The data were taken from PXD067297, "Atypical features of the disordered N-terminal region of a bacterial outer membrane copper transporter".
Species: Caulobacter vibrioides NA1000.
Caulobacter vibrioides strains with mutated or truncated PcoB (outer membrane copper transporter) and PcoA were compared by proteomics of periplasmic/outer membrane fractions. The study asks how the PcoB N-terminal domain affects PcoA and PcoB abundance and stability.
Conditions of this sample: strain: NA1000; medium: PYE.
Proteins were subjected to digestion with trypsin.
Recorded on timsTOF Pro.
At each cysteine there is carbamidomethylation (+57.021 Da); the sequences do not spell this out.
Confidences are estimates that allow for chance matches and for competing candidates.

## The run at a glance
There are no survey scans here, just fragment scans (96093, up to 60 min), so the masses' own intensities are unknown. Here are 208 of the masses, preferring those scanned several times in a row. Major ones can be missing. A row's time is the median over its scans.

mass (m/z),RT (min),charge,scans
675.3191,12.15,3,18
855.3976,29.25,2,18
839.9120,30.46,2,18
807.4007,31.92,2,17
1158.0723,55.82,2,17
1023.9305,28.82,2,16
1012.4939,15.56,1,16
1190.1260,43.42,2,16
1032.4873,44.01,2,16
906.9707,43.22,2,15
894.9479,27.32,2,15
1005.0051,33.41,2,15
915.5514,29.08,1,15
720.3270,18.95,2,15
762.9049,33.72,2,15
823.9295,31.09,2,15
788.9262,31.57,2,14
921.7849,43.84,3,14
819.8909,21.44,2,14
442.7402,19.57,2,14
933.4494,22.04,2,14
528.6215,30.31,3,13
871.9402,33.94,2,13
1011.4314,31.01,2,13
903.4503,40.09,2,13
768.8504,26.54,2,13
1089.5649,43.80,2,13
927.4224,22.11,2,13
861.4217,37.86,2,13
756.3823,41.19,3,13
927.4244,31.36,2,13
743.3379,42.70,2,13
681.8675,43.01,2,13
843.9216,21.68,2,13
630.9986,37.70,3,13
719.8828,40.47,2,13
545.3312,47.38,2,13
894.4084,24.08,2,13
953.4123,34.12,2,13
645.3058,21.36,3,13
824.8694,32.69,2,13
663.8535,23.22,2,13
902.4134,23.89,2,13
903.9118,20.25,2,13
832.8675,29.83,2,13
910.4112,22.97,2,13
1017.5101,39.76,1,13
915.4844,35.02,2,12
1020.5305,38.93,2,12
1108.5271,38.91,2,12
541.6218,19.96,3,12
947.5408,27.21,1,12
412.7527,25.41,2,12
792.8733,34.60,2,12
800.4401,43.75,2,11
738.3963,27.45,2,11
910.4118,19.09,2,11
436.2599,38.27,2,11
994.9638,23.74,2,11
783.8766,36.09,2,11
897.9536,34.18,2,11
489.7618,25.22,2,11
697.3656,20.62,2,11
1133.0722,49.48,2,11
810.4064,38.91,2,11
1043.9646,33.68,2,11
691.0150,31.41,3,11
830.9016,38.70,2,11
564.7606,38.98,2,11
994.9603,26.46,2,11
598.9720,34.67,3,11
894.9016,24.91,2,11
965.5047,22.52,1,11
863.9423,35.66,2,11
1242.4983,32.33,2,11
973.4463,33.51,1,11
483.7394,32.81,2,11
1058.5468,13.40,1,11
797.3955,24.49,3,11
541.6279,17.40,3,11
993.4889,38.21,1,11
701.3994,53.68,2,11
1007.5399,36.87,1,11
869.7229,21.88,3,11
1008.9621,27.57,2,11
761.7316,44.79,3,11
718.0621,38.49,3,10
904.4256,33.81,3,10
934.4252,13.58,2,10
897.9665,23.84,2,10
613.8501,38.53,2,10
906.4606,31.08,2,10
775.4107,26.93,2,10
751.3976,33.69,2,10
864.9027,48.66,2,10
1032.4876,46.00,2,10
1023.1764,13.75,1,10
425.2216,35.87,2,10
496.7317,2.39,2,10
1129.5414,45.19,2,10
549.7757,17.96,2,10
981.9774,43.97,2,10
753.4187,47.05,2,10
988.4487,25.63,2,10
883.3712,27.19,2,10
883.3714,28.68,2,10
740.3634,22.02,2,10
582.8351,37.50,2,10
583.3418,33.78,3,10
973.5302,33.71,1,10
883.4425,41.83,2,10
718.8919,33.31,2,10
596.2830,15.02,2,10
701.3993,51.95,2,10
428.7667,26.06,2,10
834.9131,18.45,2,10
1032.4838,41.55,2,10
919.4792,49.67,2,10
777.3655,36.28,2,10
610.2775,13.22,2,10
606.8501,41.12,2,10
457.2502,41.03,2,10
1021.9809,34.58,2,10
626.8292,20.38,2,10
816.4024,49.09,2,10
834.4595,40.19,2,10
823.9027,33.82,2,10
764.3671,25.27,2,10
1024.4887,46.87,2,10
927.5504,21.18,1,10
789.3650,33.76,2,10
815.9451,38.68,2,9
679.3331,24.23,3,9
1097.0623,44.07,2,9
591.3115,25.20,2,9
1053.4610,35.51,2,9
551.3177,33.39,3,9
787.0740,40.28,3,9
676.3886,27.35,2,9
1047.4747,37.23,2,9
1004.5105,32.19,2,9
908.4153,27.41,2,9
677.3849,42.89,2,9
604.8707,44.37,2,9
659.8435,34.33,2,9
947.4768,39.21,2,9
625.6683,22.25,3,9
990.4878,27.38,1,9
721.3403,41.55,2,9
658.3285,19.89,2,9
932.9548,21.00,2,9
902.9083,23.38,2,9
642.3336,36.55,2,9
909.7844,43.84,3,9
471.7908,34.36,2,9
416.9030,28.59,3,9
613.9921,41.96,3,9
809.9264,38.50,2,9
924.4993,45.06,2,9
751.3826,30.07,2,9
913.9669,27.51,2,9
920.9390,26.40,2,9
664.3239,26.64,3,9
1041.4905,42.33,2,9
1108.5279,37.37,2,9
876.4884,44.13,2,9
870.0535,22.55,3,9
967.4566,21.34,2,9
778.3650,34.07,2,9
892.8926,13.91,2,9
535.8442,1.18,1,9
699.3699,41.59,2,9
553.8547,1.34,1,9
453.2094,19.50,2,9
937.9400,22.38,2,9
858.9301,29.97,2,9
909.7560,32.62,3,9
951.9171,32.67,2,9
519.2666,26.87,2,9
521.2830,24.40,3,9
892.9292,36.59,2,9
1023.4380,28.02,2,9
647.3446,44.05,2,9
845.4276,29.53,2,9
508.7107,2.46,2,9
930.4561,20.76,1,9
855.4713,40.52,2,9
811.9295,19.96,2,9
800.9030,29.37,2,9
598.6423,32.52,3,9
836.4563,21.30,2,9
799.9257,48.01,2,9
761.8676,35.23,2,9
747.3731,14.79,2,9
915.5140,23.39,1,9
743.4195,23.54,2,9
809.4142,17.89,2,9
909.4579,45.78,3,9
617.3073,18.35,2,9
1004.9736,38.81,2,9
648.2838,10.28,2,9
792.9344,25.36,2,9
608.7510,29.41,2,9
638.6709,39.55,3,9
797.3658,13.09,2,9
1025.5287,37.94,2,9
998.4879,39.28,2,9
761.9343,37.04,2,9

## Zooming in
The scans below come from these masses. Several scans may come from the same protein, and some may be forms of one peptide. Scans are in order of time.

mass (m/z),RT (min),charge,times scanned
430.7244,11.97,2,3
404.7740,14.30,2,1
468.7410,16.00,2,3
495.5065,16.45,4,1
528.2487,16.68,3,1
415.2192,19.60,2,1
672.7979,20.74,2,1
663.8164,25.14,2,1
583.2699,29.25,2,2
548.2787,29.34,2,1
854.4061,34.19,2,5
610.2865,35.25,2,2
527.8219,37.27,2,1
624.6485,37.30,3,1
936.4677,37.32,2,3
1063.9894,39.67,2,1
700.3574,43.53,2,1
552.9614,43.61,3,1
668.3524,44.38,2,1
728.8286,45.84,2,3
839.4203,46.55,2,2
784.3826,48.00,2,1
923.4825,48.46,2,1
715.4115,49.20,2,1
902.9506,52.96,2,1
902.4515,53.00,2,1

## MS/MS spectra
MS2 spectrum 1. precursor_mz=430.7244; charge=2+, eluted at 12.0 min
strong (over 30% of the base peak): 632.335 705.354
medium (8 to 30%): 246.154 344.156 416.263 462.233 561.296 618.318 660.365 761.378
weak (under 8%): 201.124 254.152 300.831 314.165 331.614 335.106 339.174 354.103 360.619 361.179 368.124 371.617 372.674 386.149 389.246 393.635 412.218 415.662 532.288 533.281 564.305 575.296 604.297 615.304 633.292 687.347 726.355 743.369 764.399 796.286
Annotated peaks: a2 (201.12); y2 (246.15); y3-17 (344.16); y3 (361.18); y7-17(2+) (372.67); y4 (462.23); y5 (561.30); b6 (615.30); y6 (632.34); y7-18 (743.37); y7 (761.38)
Proposed peptide: VEAVTDAR (fairly high)

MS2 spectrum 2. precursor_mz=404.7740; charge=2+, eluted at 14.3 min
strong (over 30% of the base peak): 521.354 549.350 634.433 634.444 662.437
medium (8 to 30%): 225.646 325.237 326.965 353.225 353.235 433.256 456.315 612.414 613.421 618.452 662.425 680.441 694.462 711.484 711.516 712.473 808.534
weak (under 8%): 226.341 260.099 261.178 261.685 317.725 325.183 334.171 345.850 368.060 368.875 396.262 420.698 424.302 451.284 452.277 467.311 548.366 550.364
Annotated peaks: b4(2+) (225.65); a3 (325.24); b3 (353.23); precursor-17(2+) (396.26); b4-17 (433.26); y4 (456.32); a5 (521.35); b5 (549.35); y5 (612.41); a6 (634.43); b6 (662.44); y6-17 (694.46); y6 (711.48); precursor (808.53)
Proposed peptide: PVRPVLK (fairly high)

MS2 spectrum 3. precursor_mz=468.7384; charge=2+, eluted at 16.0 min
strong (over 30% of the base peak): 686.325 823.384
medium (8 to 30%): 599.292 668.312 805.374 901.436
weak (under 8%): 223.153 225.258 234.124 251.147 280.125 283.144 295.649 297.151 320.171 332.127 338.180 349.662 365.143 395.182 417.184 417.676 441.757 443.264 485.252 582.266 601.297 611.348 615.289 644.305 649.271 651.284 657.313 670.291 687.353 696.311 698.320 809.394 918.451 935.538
Annotated peaks: a2 (223.15); b2 (251.15); b3-18 (320.17); b3 (338.18); SNY internal (365.14); y3 (485.25); y4-17 (582.27); y4 (599.29); b5 (615.29); y5-18 (668.31); y5 (686.33); y6-18 (805.37); y6 (823.38)
Proposed peptide: LHSNYFR (high)

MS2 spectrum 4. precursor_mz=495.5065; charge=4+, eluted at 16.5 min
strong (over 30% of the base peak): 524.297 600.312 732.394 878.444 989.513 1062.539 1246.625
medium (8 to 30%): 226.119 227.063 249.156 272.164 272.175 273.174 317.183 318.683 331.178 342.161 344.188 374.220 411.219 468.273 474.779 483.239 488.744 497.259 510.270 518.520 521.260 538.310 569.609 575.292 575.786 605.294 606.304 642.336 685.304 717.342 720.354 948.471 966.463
Annotated peaks: y2 (272.18); b7(2+) (331.18); y7(2+) (411.22); y9(2+) (483.24); b6 (524.30); b18(3+) (569.61); y11(2+) (575.29); b16-17(2+) (720.35); b8 (732.39); y8 (878.44); y9-17 (948.47); precursor(2+) (989.51); y10 (1062.54); y12 (1246.63)
Proposed peptide: GRGPVGHAPSPSGPSDHLPR picked at isotope +1 (fairly high)

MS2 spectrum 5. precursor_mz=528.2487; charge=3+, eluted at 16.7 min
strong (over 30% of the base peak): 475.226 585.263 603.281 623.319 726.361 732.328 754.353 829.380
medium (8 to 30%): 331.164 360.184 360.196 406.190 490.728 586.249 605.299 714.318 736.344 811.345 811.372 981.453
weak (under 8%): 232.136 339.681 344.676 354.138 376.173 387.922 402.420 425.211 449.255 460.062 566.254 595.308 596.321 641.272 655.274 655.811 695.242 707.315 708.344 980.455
Annotated peaks: y2 (232.14); HSE internal (354.14); y3 (360.20); y7-18(2+) (406.19); y4 (475.23); b9(2+) (490.73); y5-18 (585.26); y5-17 (586.25); y5 (603.28); b6-18 (605.30); b6 (623.32); y6-18 (714.32); a7 (726.36); y6 (732.33); b7-18 (736.34); b7 (754.35); y7-18 (811.37); y7 (829.38); b9 (980.46)
Proposed peptide: GIVHSEMPEQDQGR (high)

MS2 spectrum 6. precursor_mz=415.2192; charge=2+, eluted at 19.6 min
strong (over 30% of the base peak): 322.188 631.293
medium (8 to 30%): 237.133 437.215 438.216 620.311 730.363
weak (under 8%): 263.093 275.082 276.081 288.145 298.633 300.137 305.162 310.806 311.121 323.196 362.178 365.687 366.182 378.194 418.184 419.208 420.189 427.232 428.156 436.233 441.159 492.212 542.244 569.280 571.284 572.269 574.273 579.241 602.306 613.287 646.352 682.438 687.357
Annotated peaks: y2-17 (305.16); y2 (322.19); b3 (366.18); b4-18 (419.21); b4 (437.22)
Proposed peptide: DHLAAFR (fairly high)

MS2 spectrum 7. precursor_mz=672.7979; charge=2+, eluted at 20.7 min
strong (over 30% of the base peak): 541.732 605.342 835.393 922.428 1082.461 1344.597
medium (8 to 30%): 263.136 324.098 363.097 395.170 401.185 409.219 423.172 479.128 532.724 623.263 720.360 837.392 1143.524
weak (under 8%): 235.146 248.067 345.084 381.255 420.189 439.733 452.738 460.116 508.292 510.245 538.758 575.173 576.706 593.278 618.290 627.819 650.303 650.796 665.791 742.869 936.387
Annotated peaks: no ion series assigned
Proposed peptide: no reliable match

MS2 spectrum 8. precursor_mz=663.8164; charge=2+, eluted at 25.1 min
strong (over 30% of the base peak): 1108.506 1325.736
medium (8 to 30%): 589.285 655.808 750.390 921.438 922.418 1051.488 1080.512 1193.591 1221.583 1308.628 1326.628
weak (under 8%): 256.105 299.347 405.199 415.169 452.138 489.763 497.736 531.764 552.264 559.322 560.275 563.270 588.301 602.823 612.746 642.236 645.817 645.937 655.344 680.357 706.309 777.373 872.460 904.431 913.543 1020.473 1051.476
Annotated peaks: y4 (405.20); b8 (750.39); b10-18 (904.43); b11 (1051.48); a12 (1080.51); b12 (1108.51); a13 (1193.59); b13 (1221.58); precursor (1326.63)
Proposed peptide: ANSVHLGAGDEGLS (fairly high)

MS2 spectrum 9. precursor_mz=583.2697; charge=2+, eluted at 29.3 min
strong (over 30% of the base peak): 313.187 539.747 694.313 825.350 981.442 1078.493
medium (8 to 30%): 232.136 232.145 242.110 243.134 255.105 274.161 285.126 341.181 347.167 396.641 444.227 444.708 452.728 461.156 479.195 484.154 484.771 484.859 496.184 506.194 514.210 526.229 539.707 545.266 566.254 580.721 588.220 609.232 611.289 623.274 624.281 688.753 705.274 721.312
Annotated peaks: b3 (242.11); a4 (313.19); b4 (341.18); y3 (347.17); MAFE internal (479.20); y10(2+) (539.75); y5 (623.27); y6 (694.31); y7 (825.35); y9 (981.44); y10 (1078.49)
Proposed peptide: SPGVMAFEDGR (high)

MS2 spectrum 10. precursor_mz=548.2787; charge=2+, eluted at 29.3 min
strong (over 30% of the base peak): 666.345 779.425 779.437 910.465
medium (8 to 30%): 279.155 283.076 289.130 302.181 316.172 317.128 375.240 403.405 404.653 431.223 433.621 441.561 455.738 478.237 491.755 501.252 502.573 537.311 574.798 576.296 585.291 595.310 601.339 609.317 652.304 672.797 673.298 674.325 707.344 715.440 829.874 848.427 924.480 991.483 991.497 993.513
Annotated peaks: a3 (289.13); b3 (317.13); y8(2+) (455.74); y4-18 (478.24); b5 (501.25); y5 (595.31); y6 (666.35); y7 (779.43); y8 (910.47)
Proposed peptide: NAMLAVYEGK (fairly high)

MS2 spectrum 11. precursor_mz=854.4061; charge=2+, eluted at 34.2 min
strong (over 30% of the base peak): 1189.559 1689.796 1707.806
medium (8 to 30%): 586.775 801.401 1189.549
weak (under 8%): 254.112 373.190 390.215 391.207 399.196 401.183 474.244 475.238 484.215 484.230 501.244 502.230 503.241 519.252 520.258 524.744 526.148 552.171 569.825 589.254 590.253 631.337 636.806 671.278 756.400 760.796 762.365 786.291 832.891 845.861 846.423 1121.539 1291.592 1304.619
Annotated peaks: b3-17 (254.11); b4-17 (401.18); b5-18 (501.24); b5-17 (502.23); b5 (519.25); y10-17(2+) (586.78); y5 (631.34); y11-18(2+) (636.81); y7 (846.42); y10 (1189.55); precursor (1707.81)
Proposed peptide: QAAFTPDMNTEVEVR (low)

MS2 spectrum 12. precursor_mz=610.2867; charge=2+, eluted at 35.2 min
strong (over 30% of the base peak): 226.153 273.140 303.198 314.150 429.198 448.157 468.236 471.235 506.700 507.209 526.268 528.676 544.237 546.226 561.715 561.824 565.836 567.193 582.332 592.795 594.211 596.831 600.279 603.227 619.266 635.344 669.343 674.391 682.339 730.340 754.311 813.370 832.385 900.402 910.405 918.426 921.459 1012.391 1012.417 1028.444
Annotated peaks: y6 (730.34); y7-18 (813.37); y8-18 (900.40); b9 (910.41); y8 (918.43)
Proposed peptide: GMLSTFDSAYK (fairly high)

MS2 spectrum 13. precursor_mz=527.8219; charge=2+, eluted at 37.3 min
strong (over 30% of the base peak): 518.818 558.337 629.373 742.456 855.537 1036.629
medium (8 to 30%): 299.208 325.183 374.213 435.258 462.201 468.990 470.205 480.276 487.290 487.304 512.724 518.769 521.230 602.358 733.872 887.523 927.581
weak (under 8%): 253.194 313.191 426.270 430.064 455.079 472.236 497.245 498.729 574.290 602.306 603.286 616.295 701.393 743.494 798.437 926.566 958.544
Annotated peaks: b3 (313.19); y3 (374.21); b4 (426.27); b5-17 (480.28); y4 (487.30); precursor-18(2+) (518.82); y5 (558.34); y6 (629.37); y7 (742.46); y8 (855.54); y9 (926.57)
Proposed peptide: QAILAALAQR (high)

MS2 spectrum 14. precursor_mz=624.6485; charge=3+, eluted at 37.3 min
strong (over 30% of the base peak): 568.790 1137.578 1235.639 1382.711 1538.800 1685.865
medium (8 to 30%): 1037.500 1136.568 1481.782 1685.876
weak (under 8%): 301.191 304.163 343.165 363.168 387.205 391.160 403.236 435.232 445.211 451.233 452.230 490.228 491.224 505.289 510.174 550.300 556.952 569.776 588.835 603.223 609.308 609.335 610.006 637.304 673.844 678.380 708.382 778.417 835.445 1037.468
Annotated peaks: a4 (363.17); b4 (391.16); GVFV internal (403.24); y3 (435.23); FGVF internal (451.23); b5 (490.23); y10(2+) (568.79); y11-18(2+) (609.31); b6 (637.30); y6 (778.42); b8 (835.45); b10 (1037.50); y10 (1136.57); y11 (1235.64); y12 (1382.71); y13 (1481.78); y14 (1538.80); y15 (1685.87)
Proposed peptide: GEFGVFVVSDGTNKPYR (high)

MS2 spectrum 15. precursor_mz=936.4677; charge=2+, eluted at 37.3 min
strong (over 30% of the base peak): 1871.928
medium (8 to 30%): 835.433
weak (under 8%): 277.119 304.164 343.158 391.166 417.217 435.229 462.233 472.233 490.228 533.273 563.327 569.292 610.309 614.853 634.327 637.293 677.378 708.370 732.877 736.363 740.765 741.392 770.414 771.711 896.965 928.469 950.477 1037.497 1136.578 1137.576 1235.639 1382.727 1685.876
The same neutral mass as scan 14, at another charge and at about the same time. Recurring here: scan 14's b6, b8, b10, y3, y10, y11, y12 and y15.
Annotated peaks: FGV internal (304.16); b4 (391.17); y3 (435.23); a5 (462.23); b5 (490.23); y4 (563.33); b6 (637.29); y5 (677.38); a7 (708.37); y13-17(2+) (732.88); b7 (736.36); y13(2+) (741.39); b8 (835.43); y8 (950.48); b10 (1037.50); y10 (1136.58); y10 iso1 (1137.58); y11 (1235.64); y12 (1382.73); y15 (1685.88); precursor (1871.93)
Proposed peptide: GEFGVFVVSDGTNKPYR (high)

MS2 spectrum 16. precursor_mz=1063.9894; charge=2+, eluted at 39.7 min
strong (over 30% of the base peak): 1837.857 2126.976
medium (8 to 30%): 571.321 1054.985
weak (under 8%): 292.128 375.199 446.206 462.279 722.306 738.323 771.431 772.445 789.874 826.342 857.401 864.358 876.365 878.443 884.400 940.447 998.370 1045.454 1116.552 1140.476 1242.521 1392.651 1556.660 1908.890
Annotated peaks: YQ internal (292.13); y3 (375.20); PGYQ internal (446.21); y5 (571.32); y7 (771.43); b8 (864.36); precursor-18(2+) (1054.99); y10 (1116.55); b10 (1140.48); y12 (1392.65); b14 (1556.66); y16 (1837.86); y17 (1908.89); precursor (2126.98)
Proposed peptide: MSAPGYQEFETDSIPVEAR (high)

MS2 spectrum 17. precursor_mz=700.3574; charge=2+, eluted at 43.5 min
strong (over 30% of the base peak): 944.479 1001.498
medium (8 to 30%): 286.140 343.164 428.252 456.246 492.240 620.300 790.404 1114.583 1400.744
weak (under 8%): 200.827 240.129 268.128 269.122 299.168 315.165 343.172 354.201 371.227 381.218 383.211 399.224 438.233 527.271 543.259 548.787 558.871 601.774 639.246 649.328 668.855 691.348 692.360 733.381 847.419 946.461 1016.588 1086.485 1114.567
Annotated peaks: b3-18 (268.13); b3 (286.14); a4 (371.23); b4-18 (381.22); b4 (399.22); a5 (428.25); b5-18 (438.23); b5 (456.25); y3 (492.24); y4 (620.30); b8-18 (649.33); y5 (733.38); y6 (790.40); y7 (847.42); y8 (944.48); y9 (1001.50); y10 (1114.58)
Proposed peptide: EGVIGPGGIQWMR (high)

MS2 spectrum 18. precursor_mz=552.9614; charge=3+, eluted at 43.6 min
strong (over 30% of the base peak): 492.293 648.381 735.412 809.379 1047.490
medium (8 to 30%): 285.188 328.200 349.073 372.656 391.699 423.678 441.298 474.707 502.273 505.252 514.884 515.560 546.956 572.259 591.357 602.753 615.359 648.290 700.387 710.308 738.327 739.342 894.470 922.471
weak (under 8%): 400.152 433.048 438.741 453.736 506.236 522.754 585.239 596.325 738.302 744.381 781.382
Annotated peaks: y3-17 (328.20); y4 (492.29); b10(2+) (505.25); b5-18 (506.24); precursor-18(3+) (546.96); y5 (591.36); y6 (648.38); y7 (735.41); a8 (781.38); b8 (809.38); a9 (894.47); b9 (922.47)
Proposed peptide: VAHDTVDALSGVFLGR (fairly high)

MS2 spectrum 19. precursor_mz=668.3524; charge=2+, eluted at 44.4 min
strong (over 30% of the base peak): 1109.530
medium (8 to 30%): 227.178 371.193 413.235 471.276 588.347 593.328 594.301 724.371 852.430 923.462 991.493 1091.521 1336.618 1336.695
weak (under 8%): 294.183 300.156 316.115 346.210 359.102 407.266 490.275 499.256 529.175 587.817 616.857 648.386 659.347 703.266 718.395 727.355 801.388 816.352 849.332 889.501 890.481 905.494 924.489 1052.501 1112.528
Annotated peaks: b2 (227.18); y2 (294.18); IGE internal (300.16); IGEA internal (371.19); y3 (407.27); b4 (413.24); y5 (593.33); precursor-18(2+) (659.35); y6 (724.37); y7 (852.43); y8 (923.46); y9 (1052.50); y10-18 (1091.52); y10 (1109.53)
Proposed peptide: LIGEAQMGELFK (high)

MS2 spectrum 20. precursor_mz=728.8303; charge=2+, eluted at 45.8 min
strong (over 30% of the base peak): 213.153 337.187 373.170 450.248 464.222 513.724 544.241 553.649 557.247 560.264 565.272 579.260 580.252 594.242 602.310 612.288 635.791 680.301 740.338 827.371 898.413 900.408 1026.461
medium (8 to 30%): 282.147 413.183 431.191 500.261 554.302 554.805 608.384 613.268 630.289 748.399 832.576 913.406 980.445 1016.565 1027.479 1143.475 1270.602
Annotated peaks: b3-18 (282.15); b4-18 (413.18); b4 (431.19); y3 (450.25); y4 (565.27); y9(2+) (579.26); b6-18 (612.29); b6-17 (613.27); b6 (630.29); y10(2+) (635.79); y5 (680.30); y6 (827.37); y7 (898.41); y8 (1026.46); y10 (1270.60)
Proposed peptide: EGLMQAFDDFQR (high)

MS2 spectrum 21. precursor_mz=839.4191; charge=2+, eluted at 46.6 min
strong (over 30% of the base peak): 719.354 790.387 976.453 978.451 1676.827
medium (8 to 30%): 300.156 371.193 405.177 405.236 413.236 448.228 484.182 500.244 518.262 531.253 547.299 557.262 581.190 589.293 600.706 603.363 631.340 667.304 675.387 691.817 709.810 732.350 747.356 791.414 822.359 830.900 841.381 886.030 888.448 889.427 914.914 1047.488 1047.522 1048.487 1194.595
Annotated peaks: LDA internal (300.16); DAFA internal (405.18); y3 (405.24); b4 (413.24); y5 (547.30); b6 (631.34); y7 (719.35); y15(2+) (747.36); y8 (790.39); precursor-17(2+) (830.90); b9 (888.45); y10 (976.45); y11 (1047.49)
Proposed peptide: ALLDAFAGEAGDAAVMR (high)

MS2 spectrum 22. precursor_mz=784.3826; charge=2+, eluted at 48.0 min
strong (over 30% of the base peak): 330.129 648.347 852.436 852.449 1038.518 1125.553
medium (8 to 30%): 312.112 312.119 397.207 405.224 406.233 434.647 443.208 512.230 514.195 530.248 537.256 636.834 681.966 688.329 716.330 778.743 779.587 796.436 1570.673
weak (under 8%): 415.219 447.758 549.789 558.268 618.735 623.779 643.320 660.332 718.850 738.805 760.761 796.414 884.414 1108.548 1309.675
Annotated peaks: b3-18 (312.12); b3 (330.13); y3 (405.22); a4 (415.22); b4 (443.21); b5-18 (512.23); b5 (530.25); y6 (648.35); a6 (688.33); b6 (716.33); y8 (852.44); y9 (1038.52); y10 (1125.55); y12 (1309.68)
Proposed peptide: EEAISWGFSGVMVR (high)

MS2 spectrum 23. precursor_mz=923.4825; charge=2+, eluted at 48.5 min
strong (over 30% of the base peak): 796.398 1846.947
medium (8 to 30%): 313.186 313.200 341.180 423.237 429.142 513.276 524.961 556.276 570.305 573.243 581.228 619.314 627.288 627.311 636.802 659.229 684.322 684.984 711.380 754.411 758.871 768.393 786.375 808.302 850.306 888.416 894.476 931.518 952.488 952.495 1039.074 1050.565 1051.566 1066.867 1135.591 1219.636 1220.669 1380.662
Annotated peaks: b3 (313.19); y3 (423.24); y4 (570.31); b6 (627.31); b7 (684.32); y14-17(2+) (758.87); y6 (796.40); b9 (894.48); y8 (952.49); b11 (1050.57); y11 (1219.64)
Proposed peptide: AQIAQDGPIGVPEFFTR (fairly high)

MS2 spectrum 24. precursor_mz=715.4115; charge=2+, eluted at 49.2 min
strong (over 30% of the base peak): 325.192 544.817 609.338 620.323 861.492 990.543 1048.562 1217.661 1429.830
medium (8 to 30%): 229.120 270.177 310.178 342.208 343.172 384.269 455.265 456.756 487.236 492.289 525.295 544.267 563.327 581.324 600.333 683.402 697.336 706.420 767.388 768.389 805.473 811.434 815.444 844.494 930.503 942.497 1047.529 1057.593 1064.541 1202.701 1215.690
Annotated peaks: b3 (270.18); y4 (492.29); y5 (563.33); y13-18(2+) (600.33); y13(2+) (609.34); precursor-18(2+) (706.42); y9 (861.49); y10 (990.54); y13 (1217.66)
Proposed peptide: VIGLGEGGALAFGLR (fairly high)

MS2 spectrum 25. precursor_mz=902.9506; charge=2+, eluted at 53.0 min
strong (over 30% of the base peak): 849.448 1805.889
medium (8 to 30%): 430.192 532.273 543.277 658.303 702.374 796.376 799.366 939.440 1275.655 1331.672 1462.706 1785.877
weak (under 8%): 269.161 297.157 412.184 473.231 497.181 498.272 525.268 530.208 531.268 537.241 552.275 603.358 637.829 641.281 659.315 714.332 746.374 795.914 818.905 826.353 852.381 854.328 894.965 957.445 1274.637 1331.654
Annotated peaks: y10-17(2+) (552.28); y5 (603.36); y12(2+) (637.83); y15(2+) (796.38); b8 (799.37); b10-18 (939.44); b10 (957.45); y12 (1274.64); y13 (1331.65); y14 (1462.71)
Proposed peptide: LVEMGPGDGTLMSDLLR picked at isotope +1 (fairly high)

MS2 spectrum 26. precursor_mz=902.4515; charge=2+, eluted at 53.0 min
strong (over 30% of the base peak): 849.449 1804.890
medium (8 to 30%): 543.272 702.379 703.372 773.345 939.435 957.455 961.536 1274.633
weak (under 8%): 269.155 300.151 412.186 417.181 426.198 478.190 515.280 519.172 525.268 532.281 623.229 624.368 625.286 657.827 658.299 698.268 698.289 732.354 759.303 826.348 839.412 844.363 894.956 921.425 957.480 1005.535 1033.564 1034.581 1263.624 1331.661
Annotated peaks: y13-17(2+) (657.83); b10-18 (939.44); y9 (1005.54); y12 (1274.63); y13 (1331.66)
Proposed peptide: LVEMGPGDGTLMSDLLR (low)
Probably co-isolated: AGSVDLDDAIFGIDEIR (2+), giving y6 (702.38); b9 (844.36); y7 (849.45); b10 (957.46); y9 (1033.56); y11 (1263.62)

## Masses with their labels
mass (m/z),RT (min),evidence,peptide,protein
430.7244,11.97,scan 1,VEAVTDAR,CC_0481
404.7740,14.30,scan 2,PVRPVLK,CC_0481
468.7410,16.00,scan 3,LHSNYFR,nuoD
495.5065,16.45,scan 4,GRGPVGHAPSPSGPSDHLPR picked at isotope +1,Conserved hypothetical cytosolic protein (A0A0H3C5N5)
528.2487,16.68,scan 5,GIVHSEMPEQDQGR,CC_0481
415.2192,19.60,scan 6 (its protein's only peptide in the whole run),DHLAAFR,Conjugal transfer protein TraI (A0A258DEH5) (rests on one peptide)
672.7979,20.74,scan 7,unlabelled,-
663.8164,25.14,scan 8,ANSVHLGAGDEGLS,Ligand-binding SRPBCC domain protein (A0A0H3IA75)
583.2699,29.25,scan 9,SPGVMAFEDGR,Ligand-binding SRPBCC domain protein (A0A0H3IA75)
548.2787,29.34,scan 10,NAMLAVYEGK,CC_0481
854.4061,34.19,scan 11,QAAFTPDMNTEVEVR (uncertain),"Ligand-binding SRPBCC domain protein (A0A0H3IA75), if the peptide is right"
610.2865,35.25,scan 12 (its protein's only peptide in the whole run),GMLSTFDSAYK,flgL (rests on one peptide)
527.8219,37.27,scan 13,QAILAALAQR,TetR-family transcriptional regulator (A0A0H3C519)
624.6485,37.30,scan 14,GEFGVFVVSDGTNKPYR,nuoD
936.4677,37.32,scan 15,GEFGVFVVSDGTNKPYR,nuoD
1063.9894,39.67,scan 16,MSAPGYQEFETDSIPVEAR,CC_0481
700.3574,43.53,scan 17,EGVIGPGGIQWMR,CC_0481
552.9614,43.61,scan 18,VAHDTVDALSGVFLGR,CC_0481
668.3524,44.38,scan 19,LIGEAQMGELFK,Conserved hypothetical cytosolic protein (A0A0H3C5N5)
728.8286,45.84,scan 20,EGLMQAFDDFQR,CC_0481
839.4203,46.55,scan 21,ALLDAFAGEAGDAAVMR,TetR-family transcriptional regulator (A0A0H3C519)
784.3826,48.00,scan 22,EEAISWGFSGVMVR,nuoD
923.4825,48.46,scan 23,AQIAQDGPIGVPEFFTR,Conserved hypothetical cytosolic protein (A0A0H3C5N5)
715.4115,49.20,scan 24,VIGLGEGGALAFGLR,Conserved hypothetical cytosolic protein (A0A0H3C5N5)
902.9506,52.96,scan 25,LVEMGPGDGTLMSDLLR picked at isotope +1,Conserved hypothetical cytosolic protein (A0A0H3C5N5)
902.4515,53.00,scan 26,LVEMGPGDGTLMSDLLR (uncertain),"Conserved hypothetical cytosolic protein (A0A0H3C5N5), if the peptide is right"

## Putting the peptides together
- Scans 1, 2, 5, 10, 16, 17, 18 and 20: 8 peptides of Pirin-like protein CC_0481 (CC_0481, P58112). These scans cover residues 2-8, 84-96, 100-113, 129-147, 197-206, 209-224, 230-237 and 262-273 of its 276 residues.
- Scans 3, 14, 15 and 22: 3 peptides of NADH-quinone oxidoreductase subunit D (nuoD, Q9A6X4). These scans cover residues 155-161, 214-227 and 340-356 of its 398 residues.
- Scans 4, 19, 23, 24 and 25: 5 peptides of Conserved hypothetical cytosolic protein (CCNA_00524, A0A0H3C5N5). These scans cover residues 9-25, 80-96, 173-187, 195-214 and 345-356 of its 374 residues. Scan 26 may belong here too.
- Scans 8 and 9: 2 peptides of Ligand-binding SRPBCC domain protein (CCNA_03880, A0A0H3IA75). These scans cover residues 42-52 and 151-164 of its 164 residues. Scan 11 may belong here too.
- Scans 13 and 21: 2 peptides of TetR-family transcriptional regulator (CCNA_00959, A0A0H3C519). These scans cover residues 61-70 and 112-128 of its 212 residues.